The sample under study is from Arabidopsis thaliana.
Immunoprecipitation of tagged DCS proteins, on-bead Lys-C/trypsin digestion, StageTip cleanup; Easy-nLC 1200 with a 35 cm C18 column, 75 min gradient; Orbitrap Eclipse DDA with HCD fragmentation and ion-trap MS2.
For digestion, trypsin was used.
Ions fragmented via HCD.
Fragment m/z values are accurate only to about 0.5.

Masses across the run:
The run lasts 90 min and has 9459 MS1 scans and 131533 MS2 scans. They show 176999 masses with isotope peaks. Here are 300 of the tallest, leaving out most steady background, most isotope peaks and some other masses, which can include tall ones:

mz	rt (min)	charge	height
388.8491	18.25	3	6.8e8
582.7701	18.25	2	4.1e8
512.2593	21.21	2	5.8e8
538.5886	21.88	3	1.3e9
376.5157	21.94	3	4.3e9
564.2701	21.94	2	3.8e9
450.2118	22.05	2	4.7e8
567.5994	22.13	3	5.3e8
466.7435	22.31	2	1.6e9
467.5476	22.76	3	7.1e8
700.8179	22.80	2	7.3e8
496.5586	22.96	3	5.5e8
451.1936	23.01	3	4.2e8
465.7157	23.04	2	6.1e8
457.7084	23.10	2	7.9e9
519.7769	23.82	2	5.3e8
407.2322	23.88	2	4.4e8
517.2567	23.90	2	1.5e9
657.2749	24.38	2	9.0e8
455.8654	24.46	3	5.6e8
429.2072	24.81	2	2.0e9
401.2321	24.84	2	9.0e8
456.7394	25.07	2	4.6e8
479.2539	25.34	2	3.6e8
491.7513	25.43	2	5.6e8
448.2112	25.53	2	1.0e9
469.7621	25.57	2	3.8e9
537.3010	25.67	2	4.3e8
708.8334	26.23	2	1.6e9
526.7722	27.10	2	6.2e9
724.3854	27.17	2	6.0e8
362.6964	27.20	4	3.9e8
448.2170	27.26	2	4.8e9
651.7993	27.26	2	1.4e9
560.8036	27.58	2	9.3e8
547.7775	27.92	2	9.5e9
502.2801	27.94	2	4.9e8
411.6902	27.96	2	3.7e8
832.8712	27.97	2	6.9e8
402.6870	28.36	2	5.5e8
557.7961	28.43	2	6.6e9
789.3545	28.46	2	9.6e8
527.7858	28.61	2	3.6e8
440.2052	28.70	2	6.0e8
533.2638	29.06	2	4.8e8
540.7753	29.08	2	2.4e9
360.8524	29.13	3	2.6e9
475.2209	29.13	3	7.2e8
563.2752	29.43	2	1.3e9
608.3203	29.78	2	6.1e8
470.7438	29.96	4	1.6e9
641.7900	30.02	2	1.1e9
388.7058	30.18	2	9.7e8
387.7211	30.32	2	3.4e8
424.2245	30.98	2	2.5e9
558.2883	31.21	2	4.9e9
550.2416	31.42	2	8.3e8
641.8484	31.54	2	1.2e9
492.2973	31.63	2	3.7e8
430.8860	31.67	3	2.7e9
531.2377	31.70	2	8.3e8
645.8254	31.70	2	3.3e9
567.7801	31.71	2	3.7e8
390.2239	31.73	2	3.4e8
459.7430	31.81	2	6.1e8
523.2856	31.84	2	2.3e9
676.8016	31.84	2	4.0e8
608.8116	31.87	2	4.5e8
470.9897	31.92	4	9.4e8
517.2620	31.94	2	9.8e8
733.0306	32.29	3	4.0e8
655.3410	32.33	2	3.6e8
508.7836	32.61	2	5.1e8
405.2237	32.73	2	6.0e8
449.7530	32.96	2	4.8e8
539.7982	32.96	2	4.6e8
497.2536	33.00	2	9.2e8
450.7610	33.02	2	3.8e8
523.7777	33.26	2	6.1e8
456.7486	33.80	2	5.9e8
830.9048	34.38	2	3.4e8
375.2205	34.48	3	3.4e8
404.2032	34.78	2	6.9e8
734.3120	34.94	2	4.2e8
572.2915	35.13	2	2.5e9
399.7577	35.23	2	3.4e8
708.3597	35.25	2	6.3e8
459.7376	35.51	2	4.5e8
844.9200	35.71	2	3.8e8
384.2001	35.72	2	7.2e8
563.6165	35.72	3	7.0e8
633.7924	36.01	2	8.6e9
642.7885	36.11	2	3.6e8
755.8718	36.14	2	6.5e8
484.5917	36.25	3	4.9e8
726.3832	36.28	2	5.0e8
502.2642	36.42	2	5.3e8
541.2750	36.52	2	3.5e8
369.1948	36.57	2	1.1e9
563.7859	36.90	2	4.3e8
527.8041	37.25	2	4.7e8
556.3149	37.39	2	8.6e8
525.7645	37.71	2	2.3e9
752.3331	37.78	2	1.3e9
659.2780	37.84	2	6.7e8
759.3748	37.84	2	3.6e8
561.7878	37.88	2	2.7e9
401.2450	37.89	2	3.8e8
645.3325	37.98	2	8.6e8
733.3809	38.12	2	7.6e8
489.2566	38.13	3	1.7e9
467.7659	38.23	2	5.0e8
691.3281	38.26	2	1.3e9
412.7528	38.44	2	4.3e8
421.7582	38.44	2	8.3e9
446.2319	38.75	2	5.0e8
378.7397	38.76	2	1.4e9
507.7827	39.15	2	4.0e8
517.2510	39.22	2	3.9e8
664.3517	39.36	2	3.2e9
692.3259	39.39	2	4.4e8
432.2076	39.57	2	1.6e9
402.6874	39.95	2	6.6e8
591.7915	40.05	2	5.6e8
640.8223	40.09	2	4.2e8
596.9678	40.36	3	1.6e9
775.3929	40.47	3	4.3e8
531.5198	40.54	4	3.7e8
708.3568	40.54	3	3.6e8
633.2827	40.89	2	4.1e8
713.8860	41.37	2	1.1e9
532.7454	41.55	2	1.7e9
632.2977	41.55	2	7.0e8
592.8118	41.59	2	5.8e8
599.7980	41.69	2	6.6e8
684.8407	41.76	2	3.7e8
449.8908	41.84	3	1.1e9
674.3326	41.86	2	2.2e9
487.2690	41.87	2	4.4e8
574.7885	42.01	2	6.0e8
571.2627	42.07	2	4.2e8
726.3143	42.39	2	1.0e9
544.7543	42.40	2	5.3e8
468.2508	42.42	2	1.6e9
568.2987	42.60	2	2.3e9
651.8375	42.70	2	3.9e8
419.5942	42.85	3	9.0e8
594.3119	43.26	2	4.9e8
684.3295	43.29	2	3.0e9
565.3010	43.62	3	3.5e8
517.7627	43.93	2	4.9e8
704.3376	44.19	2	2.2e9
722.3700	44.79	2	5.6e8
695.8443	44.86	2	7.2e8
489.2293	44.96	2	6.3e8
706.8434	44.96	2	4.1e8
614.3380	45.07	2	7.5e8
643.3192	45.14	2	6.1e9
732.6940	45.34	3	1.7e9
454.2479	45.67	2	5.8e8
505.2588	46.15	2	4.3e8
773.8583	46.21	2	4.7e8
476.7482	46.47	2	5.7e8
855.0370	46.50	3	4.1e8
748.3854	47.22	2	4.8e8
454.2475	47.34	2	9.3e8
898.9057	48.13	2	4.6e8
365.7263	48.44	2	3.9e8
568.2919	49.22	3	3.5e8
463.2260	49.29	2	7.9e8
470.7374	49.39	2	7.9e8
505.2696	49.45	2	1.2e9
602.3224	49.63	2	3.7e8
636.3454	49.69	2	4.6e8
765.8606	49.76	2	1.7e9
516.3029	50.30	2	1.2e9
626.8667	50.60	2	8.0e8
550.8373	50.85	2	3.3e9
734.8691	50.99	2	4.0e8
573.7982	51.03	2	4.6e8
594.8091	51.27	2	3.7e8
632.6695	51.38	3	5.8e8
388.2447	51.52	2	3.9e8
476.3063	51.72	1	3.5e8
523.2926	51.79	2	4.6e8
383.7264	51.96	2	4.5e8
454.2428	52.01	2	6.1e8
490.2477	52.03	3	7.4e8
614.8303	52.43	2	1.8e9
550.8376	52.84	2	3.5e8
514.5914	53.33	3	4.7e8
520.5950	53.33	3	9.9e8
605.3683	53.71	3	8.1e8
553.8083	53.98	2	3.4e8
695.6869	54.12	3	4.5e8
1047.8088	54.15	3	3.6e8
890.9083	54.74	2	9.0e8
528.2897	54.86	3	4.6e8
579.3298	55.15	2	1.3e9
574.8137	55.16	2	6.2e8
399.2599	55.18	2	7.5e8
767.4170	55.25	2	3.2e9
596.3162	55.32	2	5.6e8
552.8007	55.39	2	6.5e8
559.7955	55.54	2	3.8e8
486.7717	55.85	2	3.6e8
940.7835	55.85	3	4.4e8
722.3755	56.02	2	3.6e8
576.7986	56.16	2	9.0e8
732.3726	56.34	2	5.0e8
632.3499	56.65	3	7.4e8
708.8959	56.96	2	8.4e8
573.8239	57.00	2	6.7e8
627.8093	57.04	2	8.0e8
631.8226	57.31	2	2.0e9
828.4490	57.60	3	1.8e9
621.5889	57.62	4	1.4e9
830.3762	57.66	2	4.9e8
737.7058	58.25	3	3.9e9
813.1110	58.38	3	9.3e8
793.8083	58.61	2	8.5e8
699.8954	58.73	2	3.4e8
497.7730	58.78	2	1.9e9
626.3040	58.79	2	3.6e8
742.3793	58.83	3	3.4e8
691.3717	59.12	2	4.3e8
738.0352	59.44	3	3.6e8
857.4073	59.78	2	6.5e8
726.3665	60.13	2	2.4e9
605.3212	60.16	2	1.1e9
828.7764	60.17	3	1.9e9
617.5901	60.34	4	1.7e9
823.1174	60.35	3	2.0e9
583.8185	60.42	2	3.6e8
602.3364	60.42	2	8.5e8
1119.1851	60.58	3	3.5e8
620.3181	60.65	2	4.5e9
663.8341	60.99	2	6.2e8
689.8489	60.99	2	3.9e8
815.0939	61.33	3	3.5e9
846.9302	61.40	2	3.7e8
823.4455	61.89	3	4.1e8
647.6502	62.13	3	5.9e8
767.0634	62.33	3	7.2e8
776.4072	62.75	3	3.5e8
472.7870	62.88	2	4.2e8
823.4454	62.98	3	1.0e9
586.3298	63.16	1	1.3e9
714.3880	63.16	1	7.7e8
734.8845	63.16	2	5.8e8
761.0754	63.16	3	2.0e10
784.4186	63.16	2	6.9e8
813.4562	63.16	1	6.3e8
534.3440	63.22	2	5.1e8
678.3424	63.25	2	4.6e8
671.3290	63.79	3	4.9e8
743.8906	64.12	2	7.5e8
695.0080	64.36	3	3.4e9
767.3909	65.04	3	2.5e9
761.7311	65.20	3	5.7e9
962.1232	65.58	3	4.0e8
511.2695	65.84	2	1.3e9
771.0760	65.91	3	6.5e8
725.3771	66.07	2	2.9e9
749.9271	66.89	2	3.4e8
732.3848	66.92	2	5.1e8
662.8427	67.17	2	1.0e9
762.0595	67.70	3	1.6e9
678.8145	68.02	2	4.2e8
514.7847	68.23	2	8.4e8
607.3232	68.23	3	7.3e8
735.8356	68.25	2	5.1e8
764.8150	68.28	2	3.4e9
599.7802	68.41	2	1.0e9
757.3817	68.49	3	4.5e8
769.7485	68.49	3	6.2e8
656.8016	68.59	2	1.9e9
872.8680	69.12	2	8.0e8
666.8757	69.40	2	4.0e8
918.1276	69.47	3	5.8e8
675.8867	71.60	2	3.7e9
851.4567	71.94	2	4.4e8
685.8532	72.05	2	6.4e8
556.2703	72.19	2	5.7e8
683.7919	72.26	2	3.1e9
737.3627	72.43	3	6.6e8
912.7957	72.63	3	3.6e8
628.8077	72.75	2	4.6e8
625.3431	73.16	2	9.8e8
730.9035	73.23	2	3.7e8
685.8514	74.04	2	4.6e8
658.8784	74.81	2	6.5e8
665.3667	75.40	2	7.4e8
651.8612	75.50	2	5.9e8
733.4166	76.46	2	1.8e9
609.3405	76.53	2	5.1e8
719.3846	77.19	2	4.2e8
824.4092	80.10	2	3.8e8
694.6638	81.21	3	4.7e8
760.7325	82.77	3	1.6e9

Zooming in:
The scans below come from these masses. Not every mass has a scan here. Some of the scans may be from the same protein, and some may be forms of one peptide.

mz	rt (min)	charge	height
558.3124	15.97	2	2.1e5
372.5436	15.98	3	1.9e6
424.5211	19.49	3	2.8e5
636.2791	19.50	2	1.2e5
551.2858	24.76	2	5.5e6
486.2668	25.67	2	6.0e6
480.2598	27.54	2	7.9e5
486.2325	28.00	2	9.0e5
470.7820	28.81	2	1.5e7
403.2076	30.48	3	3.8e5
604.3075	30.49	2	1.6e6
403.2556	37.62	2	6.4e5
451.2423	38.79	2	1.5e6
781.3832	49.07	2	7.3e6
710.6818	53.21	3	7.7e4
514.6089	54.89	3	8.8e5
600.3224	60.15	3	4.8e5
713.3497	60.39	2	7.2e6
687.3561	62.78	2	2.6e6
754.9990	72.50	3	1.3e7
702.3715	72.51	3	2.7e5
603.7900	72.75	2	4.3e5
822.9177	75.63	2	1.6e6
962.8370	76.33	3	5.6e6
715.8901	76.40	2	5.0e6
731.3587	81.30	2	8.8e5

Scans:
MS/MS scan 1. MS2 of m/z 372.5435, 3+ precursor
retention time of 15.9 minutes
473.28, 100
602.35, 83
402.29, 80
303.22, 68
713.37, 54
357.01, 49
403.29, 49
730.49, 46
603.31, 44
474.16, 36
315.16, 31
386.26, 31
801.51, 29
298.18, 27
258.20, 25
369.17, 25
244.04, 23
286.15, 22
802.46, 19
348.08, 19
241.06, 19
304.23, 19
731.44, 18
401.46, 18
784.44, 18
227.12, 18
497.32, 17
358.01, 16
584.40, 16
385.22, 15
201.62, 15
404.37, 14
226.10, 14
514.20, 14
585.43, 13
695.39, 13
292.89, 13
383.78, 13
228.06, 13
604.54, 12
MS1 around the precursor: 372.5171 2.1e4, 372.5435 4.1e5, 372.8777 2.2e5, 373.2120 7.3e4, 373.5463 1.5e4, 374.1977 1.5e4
Explained peaks: y3(2+) or y5(3+) = 201.62 | b2-H2O = 226.10 | b2-NH3 = 227.12 | b2 = 244.04 | y2-NH3 = 286.15 | b3-NH3 = 298.18 | y2 = 303.22 | b3 = 315.16 | b4-NH3 = 369.17 | y3-NH3 = 385.22 | b4 = 386.26 | y7(2+) = 401.46 | y3 = 402.29 | y4 = 473.28 | y4 13C = 474.16 | b5 = 514.20 | y5-H2O = 584.40 | y5 = 602.35 | y5 13C = 603.31 | y6 = 730.49 | y6 13C = 731.44 | y7-NH3 = 784.44 | y7 = 801.51
Peptide: KDAAQEAVKR - near certain, 99%
Source protein: Large ribosomal subunit protein eL24y (RPL24B, P38666) (or a close relative)

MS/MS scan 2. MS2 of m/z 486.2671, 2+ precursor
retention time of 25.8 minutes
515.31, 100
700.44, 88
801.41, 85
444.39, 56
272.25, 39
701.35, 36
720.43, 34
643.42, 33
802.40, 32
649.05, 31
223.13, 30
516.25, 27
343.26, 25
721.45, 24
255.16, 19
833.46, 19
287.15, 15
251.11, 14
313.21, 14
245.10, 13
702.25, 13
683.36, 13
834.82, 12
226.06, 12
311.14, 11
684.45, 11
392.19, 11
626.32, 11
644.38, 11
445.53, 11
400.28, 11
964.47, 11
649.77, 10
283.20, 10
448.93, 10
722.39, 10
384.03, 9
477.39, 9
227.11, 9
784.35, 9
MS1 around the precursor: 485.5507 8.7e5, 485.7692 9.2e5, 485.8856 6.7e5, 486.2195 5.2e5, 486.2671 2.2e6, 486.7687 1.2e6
Explained peaks: y2-NH3 or b3-NH3 = 255.16 | y2 or b3 = 272.25 | b4-H2O = 311.14 | y3 = 343.26 | y4 = 444.39 | y4 13C = 445.53 | prec-H2O(2+) = 477.39 | y5 = 515.31 | y5 13C = 516.25 | y6 = 643.42 | y6 13C = 644.38 | b8-NH3 or y7-NH3 = 683.36 | y7 = 700.44 | y7 13C = 701.35 | y8 = 801.41 | y8 13C = 802.40
Peptide: GLTGQATAPR - near certain, 99%
Source protein: Uncharacterized aarF domain-containing protein kinase At5g05200, chloroplastic (At5g05200, Q9ASX5)

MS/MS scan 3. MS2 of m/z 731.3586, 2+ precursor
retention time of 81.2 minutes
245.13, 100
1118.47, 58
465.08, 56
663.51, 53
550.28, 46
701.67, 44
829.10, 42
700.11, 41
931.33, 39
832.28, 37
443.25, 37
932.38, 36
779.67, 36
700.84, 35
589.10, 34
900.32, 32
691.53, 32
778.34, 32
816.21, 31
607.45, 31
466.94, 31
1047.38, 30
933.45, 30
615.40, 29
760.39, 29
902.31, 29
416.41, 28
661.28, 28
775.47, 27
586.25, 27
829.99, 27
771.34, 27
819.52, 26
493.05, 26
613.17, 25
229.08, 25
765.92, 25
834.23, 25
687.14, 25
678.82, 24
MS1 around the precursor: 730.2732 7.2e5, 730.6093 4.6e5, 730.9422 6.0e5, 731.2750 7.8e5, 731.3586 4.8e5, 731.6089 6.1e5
Explained peaks: -
Peptide: not identified

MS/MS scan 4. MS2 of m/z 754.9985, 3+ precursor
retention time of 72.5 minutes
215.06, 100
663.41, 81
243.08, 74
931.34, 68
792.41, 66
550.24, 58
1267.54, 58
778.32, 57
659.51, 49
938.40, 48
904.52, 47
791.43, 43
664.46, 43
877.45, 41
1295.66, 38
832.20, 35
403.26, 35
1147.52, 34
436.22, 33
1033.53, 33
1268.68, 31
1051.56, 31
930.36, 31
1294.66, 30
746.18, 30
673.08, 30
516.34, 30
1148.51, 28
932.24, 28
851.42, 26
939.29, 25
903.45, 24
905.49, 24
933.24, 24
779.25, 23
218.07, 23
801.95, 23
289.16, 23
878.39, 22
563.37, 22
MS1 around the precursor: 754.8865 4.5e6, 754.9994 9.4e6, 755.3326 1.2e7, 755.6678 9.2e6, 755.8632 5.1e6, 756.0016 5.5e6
Explained peaks: -
Peptide: unassigned

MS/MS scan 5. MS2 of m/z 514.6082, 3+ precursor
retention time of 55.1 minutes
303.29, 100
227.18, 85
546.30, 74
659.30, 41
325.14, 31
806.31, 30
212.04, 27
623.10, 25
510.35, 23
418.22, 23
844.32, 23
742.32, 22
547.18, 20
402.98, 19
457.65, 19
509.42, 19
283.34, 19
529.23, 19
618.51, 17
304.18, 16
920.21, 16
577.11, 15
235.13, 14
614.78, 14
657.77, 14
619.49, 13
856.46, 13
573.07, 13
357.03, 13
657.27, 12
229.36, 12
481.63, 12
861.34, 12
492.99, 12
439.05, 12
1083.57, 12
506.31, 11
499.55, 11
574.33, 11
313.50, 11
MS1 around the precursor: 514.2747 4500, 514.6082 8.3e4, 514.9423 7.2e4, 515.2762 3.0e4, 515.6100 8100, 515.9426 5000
Explained peaks: b2 = 227.18 | y2 = 303.29 | y3 = 418.22 | b5 = 509.42 | y4-NH3 = 529.23 | y4 = 546.30 | y4 13C = 547.18 | y9(2+) = 574.33 | y10(2+) = 623.10 | y5 = 659.30 | y6 = 806.31
Peptide: LLAPNLNM[Oxidation]LQDQR - near certain, 99%
Source protein: Uncharacterized aarF domain-containing protein kinase At5g05200, chloroplastic (At5g05200, Q9ASX5)

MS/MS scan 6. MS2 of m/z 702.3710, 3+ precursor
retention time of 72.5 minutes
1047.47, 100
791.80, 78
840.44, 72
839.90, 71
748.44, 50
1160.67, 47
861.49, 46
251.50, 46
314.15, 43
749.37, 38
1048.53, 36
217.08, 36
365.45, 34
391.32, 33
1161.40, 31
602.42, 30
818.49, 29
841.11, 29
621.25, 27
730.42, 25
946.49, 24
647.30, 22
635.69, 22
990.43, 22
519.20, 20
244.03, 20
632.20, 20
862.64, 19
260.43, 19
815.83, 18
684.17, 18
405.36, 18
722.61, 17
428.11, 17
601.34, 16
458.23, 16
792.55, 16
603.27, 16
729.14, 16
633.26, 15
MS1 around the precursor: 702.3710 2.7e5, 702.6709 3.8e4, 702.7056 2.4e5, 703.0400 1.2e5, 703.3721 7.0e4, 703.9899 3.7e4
Explained peaks: b2 = 217.08 | b3 = 314.15 | b6 = 621.25 | y5 = 647.30 | y6 = 748.44 | y14(2+) = 791.80 | y15(2+) = 840.44 | y7 = 861.49 | y7 13C = 862.64 | y8 = 990.43 | y9 = 1047.47 | y9 13C = 1048.53 | y10 = 1160.67
Peptide: SEPLPPPVQLGEITEEELK - near certain, 99%
Source protein: Membrane steroid-binding protein 2 (MSBP2, Q9M2Z4)

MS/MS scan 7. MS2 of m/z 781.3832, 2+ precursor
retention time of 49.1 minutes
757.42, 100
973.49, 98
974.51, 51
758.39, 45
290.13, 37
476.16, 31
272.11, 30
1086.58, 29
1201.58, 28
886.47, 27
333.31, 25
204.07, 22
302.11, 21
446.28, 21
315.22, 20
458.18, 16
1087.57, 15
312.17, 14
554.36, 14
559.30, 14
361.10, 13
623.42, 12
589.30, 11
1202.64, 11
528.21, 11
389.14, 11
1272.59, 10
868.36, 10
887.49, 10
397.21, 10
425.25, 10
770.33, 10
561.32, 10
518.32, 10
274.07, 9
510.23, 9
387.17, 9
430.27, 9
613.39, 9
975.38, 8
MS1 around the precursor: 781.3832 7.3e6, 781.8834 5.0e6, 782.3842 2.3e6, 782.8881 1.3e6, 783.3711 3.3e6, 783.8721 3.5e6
Explained peaks: y2 = 204.07 | b3-H2O = 272.11 | b3 = 290.13 | y3-H2O = 315.22 | b4 = 361.10 | y4 = 446.28 | b5-H2O = 458.18 | b5 = 476.16 | y5 = 559.30 | a6 = 561.32 | b6 = 589.30 | y7 = 757.42 | y7 13C = 758.39 | y8-H2O = 868.36 | y8 = 886.47 | y8 13C = 887.49 | y9 = 973.49 | y9 13C = 974.51 | y10 = 1086.58 | y10 13C = 1087.57 | y11 = 1201.58 | y11 13C = 1202.64 | y12 = 1272.59
Peptide: SSDADLSEPTLIEGK - near certain, 99%
Source protein: Calcium-transporting ATPase 8, plasma membrane-type (ACA8, Q9LF79)

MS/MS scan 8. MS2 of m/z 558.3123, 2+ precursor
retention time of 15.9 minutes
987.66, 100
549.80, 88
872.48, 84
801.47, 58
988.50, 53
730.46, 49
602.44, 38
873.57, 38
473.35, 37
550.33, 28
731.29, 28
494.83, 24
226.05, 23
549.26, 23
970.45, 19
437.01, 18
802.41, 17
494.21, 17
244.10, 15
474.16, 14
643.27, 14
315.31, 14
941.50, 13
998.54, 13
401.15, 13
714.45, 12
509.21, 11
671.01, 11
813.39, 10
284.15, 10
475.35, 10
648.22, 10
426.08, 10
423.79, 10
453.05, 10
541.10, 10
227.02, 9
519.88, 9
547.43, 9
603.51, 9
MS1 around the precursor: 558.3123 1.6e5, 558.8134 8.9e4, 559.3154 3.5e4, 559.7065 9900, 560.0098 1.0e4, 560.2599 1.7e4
Same neutral mass as scan 1, at another charge and at about the same time. Recurring here: that scan's b2, b3, y4, y5, y6, y7 and y7(2+).
Explained peaks: b2-H2O = 226.05 | b2 = 244.10 | b3 = 315.31 | y7(2+) = 401.15 | y8(2+) = 437.01 | y4 = 473.35 | y4 13C = 474.16 | y9(2+) = 494.21 | prec-H2O(2+) = 549.80 | y5 = 602.44 | y5 13C = 603.51 | b6 = 643.27 | b7 = 714.45 | y6 = 730.46 | y6 13C = 731.29 | y7 = 801.47 | y7 13C = 802.41 | b8 = 813.39 | y8 = 872.48 | y8 13C = 873.57 | b9 = 941.50 | y9 = 987.66 | y9 13C = 988.50
Peptide: KDAAQEAVKR - near certain, 99%
Source protein: Large ribosomal subunit protein eL24y (RPL24B, P38666) (or a close relative)

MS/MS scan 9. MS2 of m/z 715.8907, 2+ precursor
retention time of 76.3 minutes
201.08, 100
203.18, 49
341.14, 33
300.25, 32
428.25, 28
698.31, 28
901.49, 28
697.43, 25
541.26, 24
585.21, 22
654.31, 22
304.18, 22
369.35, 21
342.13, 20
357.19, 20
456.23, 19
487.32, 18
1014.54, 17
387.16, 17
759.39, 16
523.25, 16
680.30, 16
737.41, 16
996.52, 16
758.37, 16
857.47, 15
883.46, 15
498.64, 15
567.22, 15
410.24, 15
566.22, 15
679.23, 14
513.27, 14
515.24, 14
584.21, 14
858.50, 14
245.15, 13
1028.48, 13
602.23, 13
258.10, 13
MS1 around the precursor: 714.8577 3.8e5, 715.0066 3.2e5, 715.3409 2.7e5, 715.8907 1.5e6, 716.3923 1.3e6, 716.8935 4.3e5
Explained peaks: b2 = 201.08 | y2 = 203.18 | b3 = 300.25 | y3 = 304.18 | b4 = 387.16 | b5-H2O = 456.23 | b9-H2O = 883.46 | b9 = 901.49 | b10-H2O = 996.52 | b10 = 1014.54
Peptide: SLVSSPENSLITAL - near certain, 99%
Source protein: Uncharacterized aarF domain-containing protein kinase At5g05200, chloroplastic (At5g05200, Q9ASX5)

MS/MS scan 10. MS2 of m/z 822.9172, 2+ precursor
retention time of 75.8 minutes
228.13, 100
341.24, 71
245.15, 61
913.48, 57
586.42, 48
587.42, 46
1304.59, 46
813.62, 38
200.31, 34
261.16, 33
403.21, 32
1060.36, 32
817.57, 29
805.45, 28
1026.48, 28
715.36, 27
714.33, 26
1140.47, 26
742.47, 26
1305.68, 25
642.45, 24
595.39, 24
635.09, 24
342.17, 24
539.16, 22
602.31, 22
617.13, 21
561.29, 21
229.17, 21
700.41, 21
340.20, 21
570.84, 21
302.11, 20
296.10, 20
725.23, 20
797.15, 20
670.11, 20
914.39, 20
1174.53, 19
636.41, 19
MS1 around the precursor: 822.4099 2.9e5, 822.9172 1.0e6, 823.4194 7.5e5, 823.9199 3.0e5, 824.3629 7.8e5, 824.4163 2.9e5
Explained peaks: a2 = 200.31 | b2 = 228.13 | y2 = 245.15 | b3 = 341.24 | b5 = 617.13 | y5 = 642.45 | y12-H2O(2+) = 700.41 | b6-H2O = 714.33 | b6-NH3 = 715.36 | prec-H2O(2+) = 813.62 | y8 = 913.48 | y8 13C = 914.39 | b10 = 1140.47 | y11 = 1304.59 | y11 13C = 1305.68
Peptide: NLIM[Oxidation]EDSPSHIFLL - near certain, 99%
Source protein: Uncharacterized protein (AN1_LOCUS6532, A0A654EU67)

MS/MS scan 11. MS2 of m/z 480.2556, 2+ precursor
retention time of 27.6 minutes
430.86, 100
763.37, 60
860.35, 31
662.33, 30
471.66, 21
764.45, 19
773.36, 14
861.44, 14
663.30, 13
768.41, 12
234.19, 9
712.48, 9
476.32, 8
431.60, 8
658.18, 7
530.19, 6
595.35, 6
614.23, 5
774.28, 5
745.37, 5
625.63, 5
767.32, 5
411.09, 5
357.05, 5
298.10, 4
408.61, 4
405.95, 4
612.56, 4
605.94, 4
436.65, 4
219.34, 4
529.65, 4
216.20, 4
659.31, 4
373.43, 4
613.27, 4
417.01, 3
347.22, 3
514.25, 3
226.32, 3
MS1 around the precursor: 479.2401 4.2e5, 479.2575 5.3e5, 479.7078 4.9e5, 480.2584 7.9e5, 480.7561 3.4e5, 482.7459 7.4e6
Explained peaks: y2-H2O = 216.20 | y2 = 234.19 | b3 = 298.10 | y3 = 347.22 | y8(2+) = 430.86 | y4 = 476.32 | b6-H2O = 595.35 | b6 = 613.27 | y6 = 662.33 | y6 13C = 663.30 | y7-H2O = 745.37 | y7 = 763.37 | y7 13C = 764.45 | y8 = 860.35 | y8 13C = 861.44
Peptide: VPTGEELSK - near certain, 99%
Source protein: Calcium-transporting ATPase 8, plasma membrane-type (ACA8, Q9LF79)

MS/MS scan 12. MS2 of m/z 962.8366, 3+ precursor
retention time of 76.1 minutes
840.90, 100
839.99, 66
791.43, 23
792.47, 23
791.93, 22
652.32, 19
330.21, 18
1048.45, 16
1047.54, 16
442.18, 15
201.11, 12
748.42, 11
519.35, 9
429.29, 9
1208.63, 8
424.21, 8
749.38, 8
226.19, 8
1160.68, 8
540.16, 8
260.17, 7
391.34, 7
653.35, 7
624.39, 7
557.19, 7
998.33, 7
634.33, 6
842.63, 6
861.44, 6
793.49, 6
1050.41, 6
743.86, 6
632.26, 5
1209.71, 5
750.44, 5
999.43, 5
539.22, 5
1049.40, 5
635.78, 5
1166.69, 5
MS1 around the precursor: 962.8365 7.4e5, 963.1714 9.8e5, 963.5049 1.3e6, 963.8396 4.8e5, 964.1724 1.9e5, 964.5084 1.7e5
Against scan 6, this peptide measures about 781.40 Da heavier. Recurring here: that scan's y6, y7, y9, y10, y14(2+) and y15(2+).
Explained peaks: b2 = 201.11 | y2 = 260.17 | b3 = 330.21 | b4 = 429.29 | b5-H2O = 539.22 | b5 = 557.19 | y6 = 748.42 | y14(2+) = 791.43 | y15(2+) = 839.99 | y7 = 861.44 | y9 = 1047.54 | y10 = 1160.68 | b11 = 1208.63 | b11 13C = 1209.71
Peptide: SLEVQPQSEPLPPPVQLGEITEEELK - very likely, 90%
Source protein: Membrane steroid-binding protein 2 (MSBP2, Q9M2Z4)

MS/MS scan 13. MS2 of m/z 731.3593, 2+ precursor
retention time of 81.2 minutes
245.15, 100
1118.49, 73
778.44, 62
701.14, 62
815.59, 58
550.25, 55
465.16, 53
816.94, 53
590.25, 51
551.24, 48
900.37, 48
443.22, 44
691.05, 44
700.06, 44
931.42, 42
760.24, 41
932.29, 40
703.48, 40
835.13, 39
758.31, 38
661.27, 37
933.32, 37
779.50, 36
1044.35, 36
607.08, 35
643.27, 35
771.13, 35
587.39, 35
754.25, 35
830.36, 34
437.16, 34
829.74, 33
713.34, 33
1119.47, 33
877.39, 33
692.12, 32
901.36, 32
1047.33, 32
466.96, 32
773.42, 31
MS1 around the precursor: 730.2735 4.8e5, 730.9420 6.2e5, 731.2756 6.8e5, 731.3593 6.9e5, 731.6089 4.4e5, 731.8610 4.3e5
Explained peaks: -
Peptide: not identified

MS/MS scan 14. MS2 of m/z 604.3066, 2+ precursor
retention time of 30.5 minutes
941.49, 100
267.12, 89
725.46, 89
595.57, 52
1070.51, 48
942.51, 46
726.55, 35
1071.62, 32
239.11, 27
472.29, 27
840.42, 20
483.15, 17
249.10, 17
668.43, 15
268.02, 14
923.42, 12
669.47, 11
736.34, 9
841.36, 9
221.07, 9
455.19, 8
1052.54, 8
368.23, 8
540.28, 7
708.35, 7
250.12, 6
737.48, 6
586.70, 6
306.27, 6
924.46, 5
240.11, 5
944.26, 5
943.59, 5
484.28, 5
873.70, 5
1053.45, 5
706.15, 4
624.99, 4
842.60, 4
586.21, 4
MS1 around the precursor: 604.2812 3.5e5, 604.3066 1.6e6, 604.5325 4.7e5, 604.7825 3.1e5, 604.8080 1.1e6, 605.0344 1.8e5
Explained peaks: a2 = 239.11 | b2-H2O = 249.10 | b2 = 267.12 | b3 = 368.23 | a4 = 455.19 | y4 = 472.29 | b4 = 483.15 | b4 13C = 484.28 | b5 = 540.28 | prec-H2O(2+) = 595.57 | y6 = 668.43 | y7 = 725.46 | y7 13C = 726.55 | b7 = 736.34 | y8 = 840.42 | y8 13C = 841.36 | y9-H2O = 923.42 | y9 = 941.49 | y9 13C = 942.51 | y10-H2O = 1052.54 | y10 = 1070.51 | y10 13C = 1071.62
Peptide: HETDGPVPLSR - near certain, 99%
Source protein: At3g59800 (F24G16.70, Q9M1Z4)

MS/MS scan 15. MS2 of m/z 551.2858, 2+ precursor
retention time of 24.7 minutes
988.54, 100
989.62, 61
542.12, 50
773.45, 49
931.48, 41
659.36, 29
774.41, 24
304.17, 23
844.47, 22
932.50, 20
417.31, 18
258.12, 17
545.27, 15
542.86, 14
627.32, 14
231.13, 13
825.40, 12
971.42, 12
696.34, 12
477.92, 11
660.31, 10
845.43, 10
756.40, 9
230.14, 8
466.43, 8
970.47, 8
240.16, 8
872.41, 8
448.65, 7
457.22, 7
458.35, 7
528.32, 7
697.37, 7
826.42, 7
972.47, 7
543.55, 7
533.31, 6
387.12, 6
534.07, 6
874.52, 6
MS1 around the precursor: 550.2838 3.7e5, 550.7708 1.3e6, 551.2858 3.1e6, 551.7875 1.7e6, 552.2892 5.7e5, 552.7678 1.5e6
Explained peaks: a3 = 230.14 | b3-H2O = 240.16 | b3 = 258.12 | y2 = 304.17 | y6(2+) = 387.12 | y3 = 417.31 | y8-H2O(2+) = 457.22 | y8(2+) = 466.43 | y4-NH3 = 528.32 | prec-H2O(2+) = 542.12 | y4 = 545.27 | y5 = 659.36 | y5 13C = 660.31 | y6-NH3 = 756.40 | y6 = 773.45 | y6 13C = 774.41 | y7 = 844.47 | y7 13C = 845.43 | y8 = 931.48 | y8 13C = 932.50 | y9-H2O = 970.47 | y9-NH3 = 971.42 | y9-NH3 13C = 972.47 | y9 = 988.54 | y9 13C = 989.62
Peptide: IGSANNQIER - near certain, 99%
Source protein: hypothetical protein (AT9943_LOCUS14298, A0A7G2EWY5)

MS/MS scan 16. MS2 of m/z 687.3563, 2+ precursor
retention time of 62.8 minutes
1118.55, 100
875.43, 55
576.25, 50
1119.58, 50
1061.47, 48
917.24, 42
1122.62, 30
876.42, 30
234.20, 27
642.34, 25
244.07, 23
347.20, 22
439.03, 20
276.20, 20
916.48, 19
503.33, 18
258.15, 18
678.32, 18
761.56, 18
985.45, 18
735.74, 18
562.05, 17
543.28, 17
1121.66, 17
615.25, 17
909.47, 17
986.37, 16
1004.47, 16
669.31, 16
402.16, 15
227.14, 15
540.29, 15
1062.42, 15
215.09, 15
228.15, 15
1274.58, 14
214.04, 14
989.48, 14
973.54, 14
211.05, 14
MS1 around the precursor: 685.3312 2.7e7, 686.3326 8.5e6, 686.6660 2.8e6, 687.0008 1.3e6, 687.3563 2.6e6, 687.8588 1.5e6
Explained peaks: y2 = 234.20 | y3 = 347.20 | y5 = 576.25 | prec-H2O(2+) = 678.32 | y7 = 875.43 | y7 13C = 876.42 | y8 = 1004.47 | y9 = 1061.47 | y9 13C = 1062.42 | y10 = 1118.55 | y10 13C = 1119.58 | b11-H2O = 1122.62 | y12 = 1274.58
Peptide: VGVGGEWLNDLSK - near certain, 99%
Source protein: Uncharacterized aarF domain-containing protein kinase At5g05200, chloroplastic (At5g05200, Q9ASX5)

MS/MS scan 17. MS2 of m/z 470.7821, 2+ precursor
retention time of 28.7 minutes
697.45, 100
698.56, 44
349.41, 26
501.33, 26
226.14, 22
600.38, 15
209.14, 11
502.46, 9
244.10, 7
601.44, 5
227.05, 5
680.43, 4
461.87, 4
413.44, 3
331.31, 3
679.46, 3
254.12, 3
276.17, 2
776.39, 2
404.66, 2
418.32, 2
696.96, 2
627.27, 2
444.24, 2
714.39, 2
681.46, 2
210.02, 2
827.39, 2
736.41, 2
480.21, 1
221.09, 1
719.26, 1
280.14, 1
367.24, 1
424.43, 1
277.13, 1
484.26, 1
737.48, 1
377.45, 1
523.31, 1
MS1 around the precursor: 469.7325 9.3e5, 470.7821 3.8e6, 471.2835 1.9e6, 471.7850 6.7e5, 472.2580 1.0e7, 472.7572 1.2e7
Explained peaks: b2-H2O = 226.14 | b2 = 244.10 | y3 = 331.31 | y7(2+) = 349.41 | y8(2+) = 413.44 | prec-H2O(2+) = 461.87 | y5 = 501.33 | y5 13C = 502.46 | y6 = 600.38 | y6 13C = 601.44 | y7-H2O = 679.46 | y7-NH3 = 680.43 | y7-NH3 13C = 681.46 | y7 = 697.45 | y7 13C = 698.56
Peptide: DKPVGLGVR - very likely, 90%

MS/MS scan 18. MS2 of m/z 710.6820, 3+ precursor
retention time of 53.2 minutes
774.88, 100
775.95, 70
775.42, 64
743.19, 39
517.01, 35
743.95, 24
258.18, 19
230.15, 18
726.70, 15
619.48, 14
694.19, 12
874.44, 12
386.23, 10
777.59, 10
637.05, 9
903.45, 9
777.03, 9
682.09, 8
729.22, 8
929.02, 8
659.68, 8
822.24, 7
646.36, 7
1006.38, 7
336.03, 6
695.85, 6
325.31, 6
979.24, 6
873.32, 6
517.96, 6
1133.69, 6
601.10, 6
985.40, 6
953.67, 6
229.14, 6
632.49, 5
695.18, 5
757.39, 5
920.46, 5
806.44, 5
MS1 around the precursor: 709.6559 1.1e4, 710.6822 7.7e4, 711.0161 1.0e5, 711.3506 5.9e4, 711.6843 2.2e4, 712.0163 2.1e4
Explained peaks: a2 = 230.15 | b2 = 258.18 | b3 = 386.23 | y13(3+) = 517.01 | y5 = 646.36 | y12(2+) = 726.70 | b13(2+) = 743.19 | y13(2+) = 774.88 | y15(2+) = 873.32
Peptide: AWQPVPPEEFESSPVM[Oxidation]RK - likely, 80%
Source protein: Omega-6 fatty acid desaturase, chloroplastic (FAD6, P46312), if the peptide is right

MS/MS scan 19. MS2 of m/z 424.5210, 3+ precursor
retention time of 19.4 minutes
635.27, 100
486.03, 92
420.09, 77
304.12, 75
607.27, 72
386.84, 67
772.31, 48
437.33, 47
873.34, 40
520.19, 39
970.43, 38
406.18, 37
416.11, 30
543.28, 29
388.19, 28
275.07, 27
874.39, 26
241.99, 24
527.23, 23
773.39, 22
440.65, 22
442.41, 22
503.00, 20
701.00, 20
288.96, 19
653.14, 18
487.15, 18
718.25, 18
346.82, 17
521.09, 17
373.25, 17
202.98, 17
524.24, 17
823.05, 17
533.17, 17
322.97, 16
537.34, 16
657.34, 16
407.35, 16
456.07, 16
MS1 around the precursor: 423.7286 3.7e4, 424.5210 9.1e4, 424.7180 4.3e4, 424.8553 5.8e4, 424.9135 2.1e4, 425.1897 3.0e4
Explained peaks: y2 = 304.12 | y6(2+) = 386.84 | y3-NH3 = 416.11 | b8(2+) = 420.09 | y7(2+) = 437.33 | y8(2+) = 486.03 | y4 = 520.19 | y4 13C = 521.09 | y9(2+) = 543.28 | y5 = 635.27 | y6 = 772.31 | y6 13C = 773.39 | y7 = 873.34 | y7 13C = 874.39 | y8 = 970.43
Peptide: VSDPTHDSEER - near certain, 99%
Source protein: hypothetical protein (At1g51580, A0A178WDD2)

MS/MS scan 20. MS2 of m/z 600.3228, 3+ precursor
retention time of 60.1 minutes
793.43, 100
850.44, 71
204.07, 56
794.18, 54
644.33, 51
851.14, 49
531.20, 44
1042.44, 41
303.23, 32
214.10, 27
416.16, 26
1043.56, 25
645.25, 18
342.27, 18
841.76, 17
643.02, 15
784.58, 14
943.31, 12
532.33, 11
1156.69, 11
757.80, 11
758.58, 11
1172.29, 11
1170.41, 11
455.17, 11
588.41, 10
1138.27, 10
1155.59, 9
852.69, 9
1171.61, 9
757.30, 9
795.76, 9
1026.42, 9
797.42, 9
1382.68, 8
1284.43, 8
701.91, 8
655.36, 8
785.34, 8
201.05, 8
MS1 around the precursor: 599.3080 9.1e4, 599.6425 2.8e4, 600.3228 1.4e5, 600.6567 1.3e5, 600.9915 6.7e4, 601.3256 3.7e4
Explained peaks: y2 = 204.07 | b2 = 214.10 | y3 = 303.23 | a4 = 342.27 | y4 = 416.16 | y5 = 531.20 | y5 13C = 532.33 | y6 = 644.33 | y6 13C = 645.25 | b6 = 655.36 | y7 = 757.30 | y14-H2O(2+) or b7 = 784.58 | y14(2+) = 793.43 | y15-H2O(2+) or y15-NH3(2+) = 841.76 | y15(2+) = 850.44 | b9 = 1042.44 | b9 13C = 1043.56 | b10 = 1155.59
Peptide: VNGVREEEELIDIVGK - near certain, 99%
Source protein: Protein NRT1/ PTR FAMILY 1.2 (NPF1.2, Q9M817)

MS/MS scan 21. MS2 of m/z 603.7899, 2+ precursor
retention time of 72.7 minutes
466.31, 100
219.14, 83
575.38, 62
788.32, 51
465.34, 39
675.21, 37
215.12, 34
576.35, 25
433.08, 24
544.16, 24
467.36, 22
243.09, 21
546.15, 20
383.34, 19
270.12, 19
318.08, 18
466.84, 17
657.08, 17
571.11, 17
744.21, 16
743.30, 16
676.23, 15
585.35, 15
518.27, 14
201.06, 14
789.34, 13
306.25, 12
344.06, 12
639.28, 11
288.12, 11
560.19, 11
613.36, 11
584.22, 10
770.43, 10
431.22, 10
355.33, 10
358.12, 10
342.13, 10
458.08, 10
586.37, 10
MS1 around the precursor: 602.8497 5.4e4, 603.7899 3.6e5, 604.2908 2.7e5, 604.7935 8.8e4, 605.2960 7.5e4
Explained peaks: y2-H2O = 201.06 | a2 = 215.12 | y2 = 219.14 | b2 = 243.09 | y3-H2O = 288.12 | y3 = 306.25 | b3 = 358.12 | b5 = 560.19 | b6 = 675.21 | b6 13C = 676.23 | b7-H2O = 770.43 | b7 = 788.32 | b7 13C = 789.34
Peptide: LEDSDDLLSSL - near certain, 99%
Source protein: RING-type E3 ubiquitin transferase (At1g52780, F4IEK8)

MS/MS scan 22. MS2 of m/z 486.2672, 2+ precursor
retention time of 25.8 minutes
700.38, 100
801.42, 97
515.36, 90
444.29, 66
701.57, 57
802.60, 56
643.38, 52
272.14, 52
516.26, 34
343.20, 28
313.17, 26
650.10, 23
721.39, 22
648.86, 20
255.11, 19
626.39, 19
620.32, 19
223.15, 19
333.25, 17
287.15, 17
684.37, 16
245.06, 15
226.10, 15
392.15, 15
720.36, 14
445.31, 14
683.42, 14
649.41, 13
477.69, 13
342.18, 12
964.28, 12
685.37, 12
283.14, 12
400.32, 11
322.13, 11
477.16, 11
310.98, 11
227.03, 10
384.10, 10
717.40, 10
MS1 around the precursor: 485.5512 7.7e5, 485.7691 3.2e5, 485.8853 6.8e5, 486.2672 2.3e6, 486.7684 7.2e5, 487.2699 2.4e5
Same precursor as scan 2 and at about the same time. Shared peaks include that scan's y3, y4, y5, y6, y7 and y8.
Explained peaks: y2-NH3 or b3-NH3 = 255.11 | y2 or b3 = 272.14 | y6(2+) = 322.13 | y3 = 343.20 | y4 = 444.29 | y4 13C = 445.31 | prec-H2O(2+) = 477.16 | y5 = 515.36 | y5 13C = 516.26 | y6 = 643.38 | b8-NH3 or y7-NH3 = 683.42 | y7 = 700.38 | y7 13C = 701.57 | y8 = 801.42 | y8 13C = 802.60
Peptide: GLTGQATAPR - near certain, 99%
Source protein: Uncharacterized aarF domain-containing protein kinase At5g05200, chloroplastic (At5g05200, Q9ASX5)

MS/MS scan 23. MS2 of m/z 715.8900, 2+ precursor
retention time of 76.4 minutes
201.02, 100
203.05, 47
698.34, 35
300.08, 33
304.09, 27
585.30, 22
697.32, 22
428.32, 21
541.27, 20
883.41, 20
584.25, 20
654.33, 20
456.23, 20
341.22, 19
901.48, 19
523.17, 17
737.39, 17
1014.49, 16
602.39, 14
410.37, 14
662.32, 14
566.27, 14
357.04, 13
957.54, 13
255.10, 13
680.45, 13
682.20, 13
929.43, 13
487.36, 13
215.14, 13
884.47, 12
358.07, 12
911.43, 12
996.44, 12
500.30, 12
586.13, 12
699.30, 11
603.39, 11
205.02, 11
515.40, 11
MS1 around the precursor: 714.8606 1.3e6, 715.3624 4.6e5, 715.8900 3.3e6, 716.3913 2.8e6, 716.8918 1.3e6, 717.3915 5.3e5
The same precursor as scan 9 and at about the same time. The peaks in common include that scan's b2, b3, b9, b10, y2 and y3.
Explained peaks: b2 = 201.02 | y2 = 203.05 | b3 = 300.08 | y3 = 304.09 | b5-H2O = 456.23 | b7-H2O = 682.20 | b9-H2O = 883.41 | b9-H2O 13C = 884.47 | b9 = 901.48 | y9 = 957.54 | b10-H2O = 996.44 | b10 = 1014.49
Peptide: SLVSSPENSLITAL - near certain, 99%
Source protein: Uncharacterized aarF domain-containing protein kinase At5g05200, chloroplastic (At5g05200, Q9ASX5)

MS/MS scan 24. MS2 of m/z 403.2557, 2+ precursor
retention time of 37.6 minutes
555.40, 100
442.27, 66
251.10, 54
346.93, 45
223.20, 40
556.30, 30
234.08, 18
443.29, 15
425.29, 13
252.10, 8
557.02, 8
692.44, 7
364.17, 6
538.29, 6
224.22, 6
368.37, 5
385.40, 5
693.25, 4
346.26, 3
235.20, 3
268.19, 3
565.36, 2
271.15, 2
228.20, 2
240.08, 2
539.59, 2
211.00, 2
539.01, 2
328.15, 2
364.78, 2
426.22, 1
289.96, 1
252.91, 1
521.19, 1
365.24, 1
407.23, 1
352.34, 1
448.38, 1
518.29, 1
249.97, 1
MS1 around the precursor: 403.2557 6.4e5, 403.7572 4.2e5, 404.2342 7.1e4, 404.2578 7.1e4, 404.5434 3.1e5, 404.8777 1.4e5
Explained peaks: a2 = 223.20 | b2-NH3 = 234.08 | b2 = 251.10 | y2-NH3 = 271.15 | b3-H2O = 346.26 | y6(2+) = 346.93 | b3 = 364.17 | y3 = 385.40 | y4-NH3 = 425.29 | y4-NH3 13C = 426.22 | y4 = 442.27 | y4 13C = 443.29 | y5-NH3 = 538.29 | y5 = 555.40 | y5 13C = 556.30 | y6 = 692.44 | y6 13C = 693.25
Peptide: IHIGPLR - near certain, 99%
Source protein: hypothetical protein (AT9943_LOCUS14298, A0A7G2EWY5)

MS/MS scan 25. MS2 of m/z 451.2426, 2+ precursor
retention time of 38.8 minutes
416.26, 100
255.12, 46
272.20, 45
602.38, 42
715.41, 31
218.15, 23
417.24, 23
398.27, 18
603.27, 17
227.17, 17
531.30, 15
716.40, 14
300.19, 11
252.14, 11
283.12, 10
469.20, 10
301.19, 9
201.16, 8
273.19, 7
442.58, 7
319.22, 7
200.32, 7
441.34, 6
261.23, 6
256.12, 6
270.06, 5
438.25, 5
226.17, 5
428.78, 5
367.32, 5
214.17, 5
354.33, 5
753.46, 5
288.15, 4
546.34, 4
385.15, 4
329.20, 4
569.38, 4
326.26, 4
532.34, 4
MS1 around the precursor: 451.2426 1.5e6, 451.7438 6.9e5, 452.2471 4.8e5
Explained peaks: y2-NH3 = 201.16 | y2 = 218.15 | a2 = 272.20 | b2-NH3 = 283.12 | b2 = 300.19 | y3 = 319.22 | y4-H2O = 398.27 | y4 = 416.26 | y4 13C = 417.24 | y5 = 531.30 | y5 13C = 532.34 | y6 = 602.38 | y6 13C = 603.27 | y7 = 715.41 | y7 13C = 716.40
Peptide: WLADPTAK - near certain, 98%
Source protein: RING-type E3 ubiquitin transferase (At1g52780, F4IEK8)

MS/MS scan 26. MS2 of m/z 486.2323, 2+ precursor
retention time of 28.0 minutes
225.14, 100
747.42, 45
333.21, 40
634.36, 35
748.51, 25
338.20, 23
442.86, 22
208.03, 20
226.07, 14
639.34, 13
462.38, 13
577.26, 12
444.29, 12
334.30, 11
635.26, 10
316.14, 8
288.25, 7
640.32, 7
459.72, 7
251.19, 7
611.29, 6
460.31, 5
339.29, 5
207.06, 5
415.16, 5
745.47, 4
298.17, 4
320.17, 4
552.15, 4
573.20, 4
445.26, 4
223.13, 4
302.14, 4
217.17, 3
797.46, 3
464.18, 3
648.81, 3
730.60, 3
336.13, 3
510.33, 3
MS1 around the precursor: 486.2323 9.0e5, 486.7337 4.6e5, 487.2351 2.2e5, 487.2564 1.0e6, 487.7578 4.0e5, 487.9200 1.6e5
Explained peaks: b2-H2O = 207.06 | b2 = 225.14 | y2-NH3 = 316.14 | b3-H2O = 320.17 | y2 = 333.21 | b3 = 338.20 | y7(2+) = 442.86 | y3-H2O = 444.29 | y3 = 462.38 | b5 = 510.33 | y4 = 577.26 | a6 = 611.29 | y5 = 634.36 | y5 13C = 635.26 | b6 = 639.34 | b6 13C = 640.32 | y6 = 747.42 | y6 13C = 748.51
Peptide: SHLGN[Deamidated]EWK - near certain, 99%
Source protein: Small ribosomal subunit protein uS12y (RPS23B, P49201)

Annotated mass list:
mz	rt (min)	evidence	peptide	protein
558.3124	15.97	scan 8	KDAAQEAVKR	RPL24B (or a close relative)
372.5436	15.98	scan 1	KDAAQEAVKR	RPL24B (or a close relative)
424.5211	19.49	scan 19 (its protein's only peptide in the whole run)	VSDPTHDSEER	hypothetical protein (A0A178WDD2) (rests on one peptide)
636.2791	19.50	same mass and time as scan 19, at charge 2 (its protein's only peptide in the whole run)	VSDPTHDSEER	hypothetical protein (A0A178WDD2) (rests on one peptide)
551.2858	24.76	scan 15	IGSANNQIER	hypothetical protein (A0A7G2EWY5)
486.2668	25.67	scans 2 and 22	GLTGQATAPR	At5g05200
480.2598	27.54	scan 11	VPTGEELSK	ACA8
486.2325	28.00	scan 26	SHLGN[Deamidated]EWK	RPS23B
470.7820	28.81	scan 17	DKPVGLGVR	-
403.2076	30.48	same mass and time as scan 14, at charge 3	HETDGPVPLSR	F24G16.70
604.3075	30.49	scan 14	HETDGPVPLSR	F24G16.70
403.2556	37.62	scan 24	IHIGPLR	hypothetical protein (A0A7G2EWY5)
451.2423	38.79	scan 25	WLADPTAK	RING-type E3 ubiquitin transferase (F4IEK8)
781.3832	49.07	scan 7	SSDADLSEPTLIEGK	ACA8
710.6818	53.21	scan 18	AWQPVPPEEFESSPVM[Oxidation]RK (uncertain)	FAD6, if the peptide is right
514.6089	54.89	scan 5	LLAPNLNM[Oxidation]LQDQR	At5g05200
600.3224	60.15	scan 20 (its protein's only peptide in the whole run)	VNGVREEEELIDIVGK	NPF1.2 (rests on one peptide)
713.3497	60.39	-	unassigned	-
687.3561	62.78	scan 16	VGVGGEWLNDLSK	At5g05200
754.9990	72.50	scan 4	unassigned	-
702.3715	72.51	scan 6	SEPLPPPVQLGEITEEELK	MSBP2
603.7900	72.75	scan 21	LEDSDDLLSSL	RING-type E3 ubiquitin transferase (F4IEK8)
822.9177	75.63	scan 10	NLIM[Oxidation]EDSPSHIFLL	Uncharacterized protein (A0A654EU67)
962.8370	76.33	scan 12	SLEVQPQSEPLPPPVQLGEITEEELK	MSBP2
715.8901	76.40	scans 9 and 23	SLVSSPENSLITAL	At5g05200
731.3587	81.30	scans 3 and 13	unassigned	-

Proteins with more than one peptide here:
- Scans 2, 5, 9, 16, 22 and 23: 4 peptides of Uncharacterized aarF domain-containing protein kinase At5g05200, chloroplastic (At5g05200, Q9ASX5). These scans cover residues 95-107, 295-304, 333-346 and 511-523 of its 540 residues.
- Scans 6 and 12: 2 peptides of Membrane steroid-binding protein 2 (MSBP2, Q9M2Z4). These scans cover residues 52-77 of its 233 residues.
- Scans 7 and 11: 2 peptides of Calcium-transporting ATPase 8, plasma membrane-type (ACA8, Q9LF79). These scans cover residues 656-664 and 724-738 of its 1074 residues.
- Scans 15 and 24: 2 peptides of hypothetical protein (AT9943_LOCUS14298, A0A7G2EWY5). These scans cover residues 1034-1043 and 1155-1161 of its 1230 residues.
- Scans 21 and 25: 2 peptides of RING-type E3 ubiquitin transferase (At1g52780, F4IEK8). These scans cover residues 543-553 and 693-700 of its 1059 residues.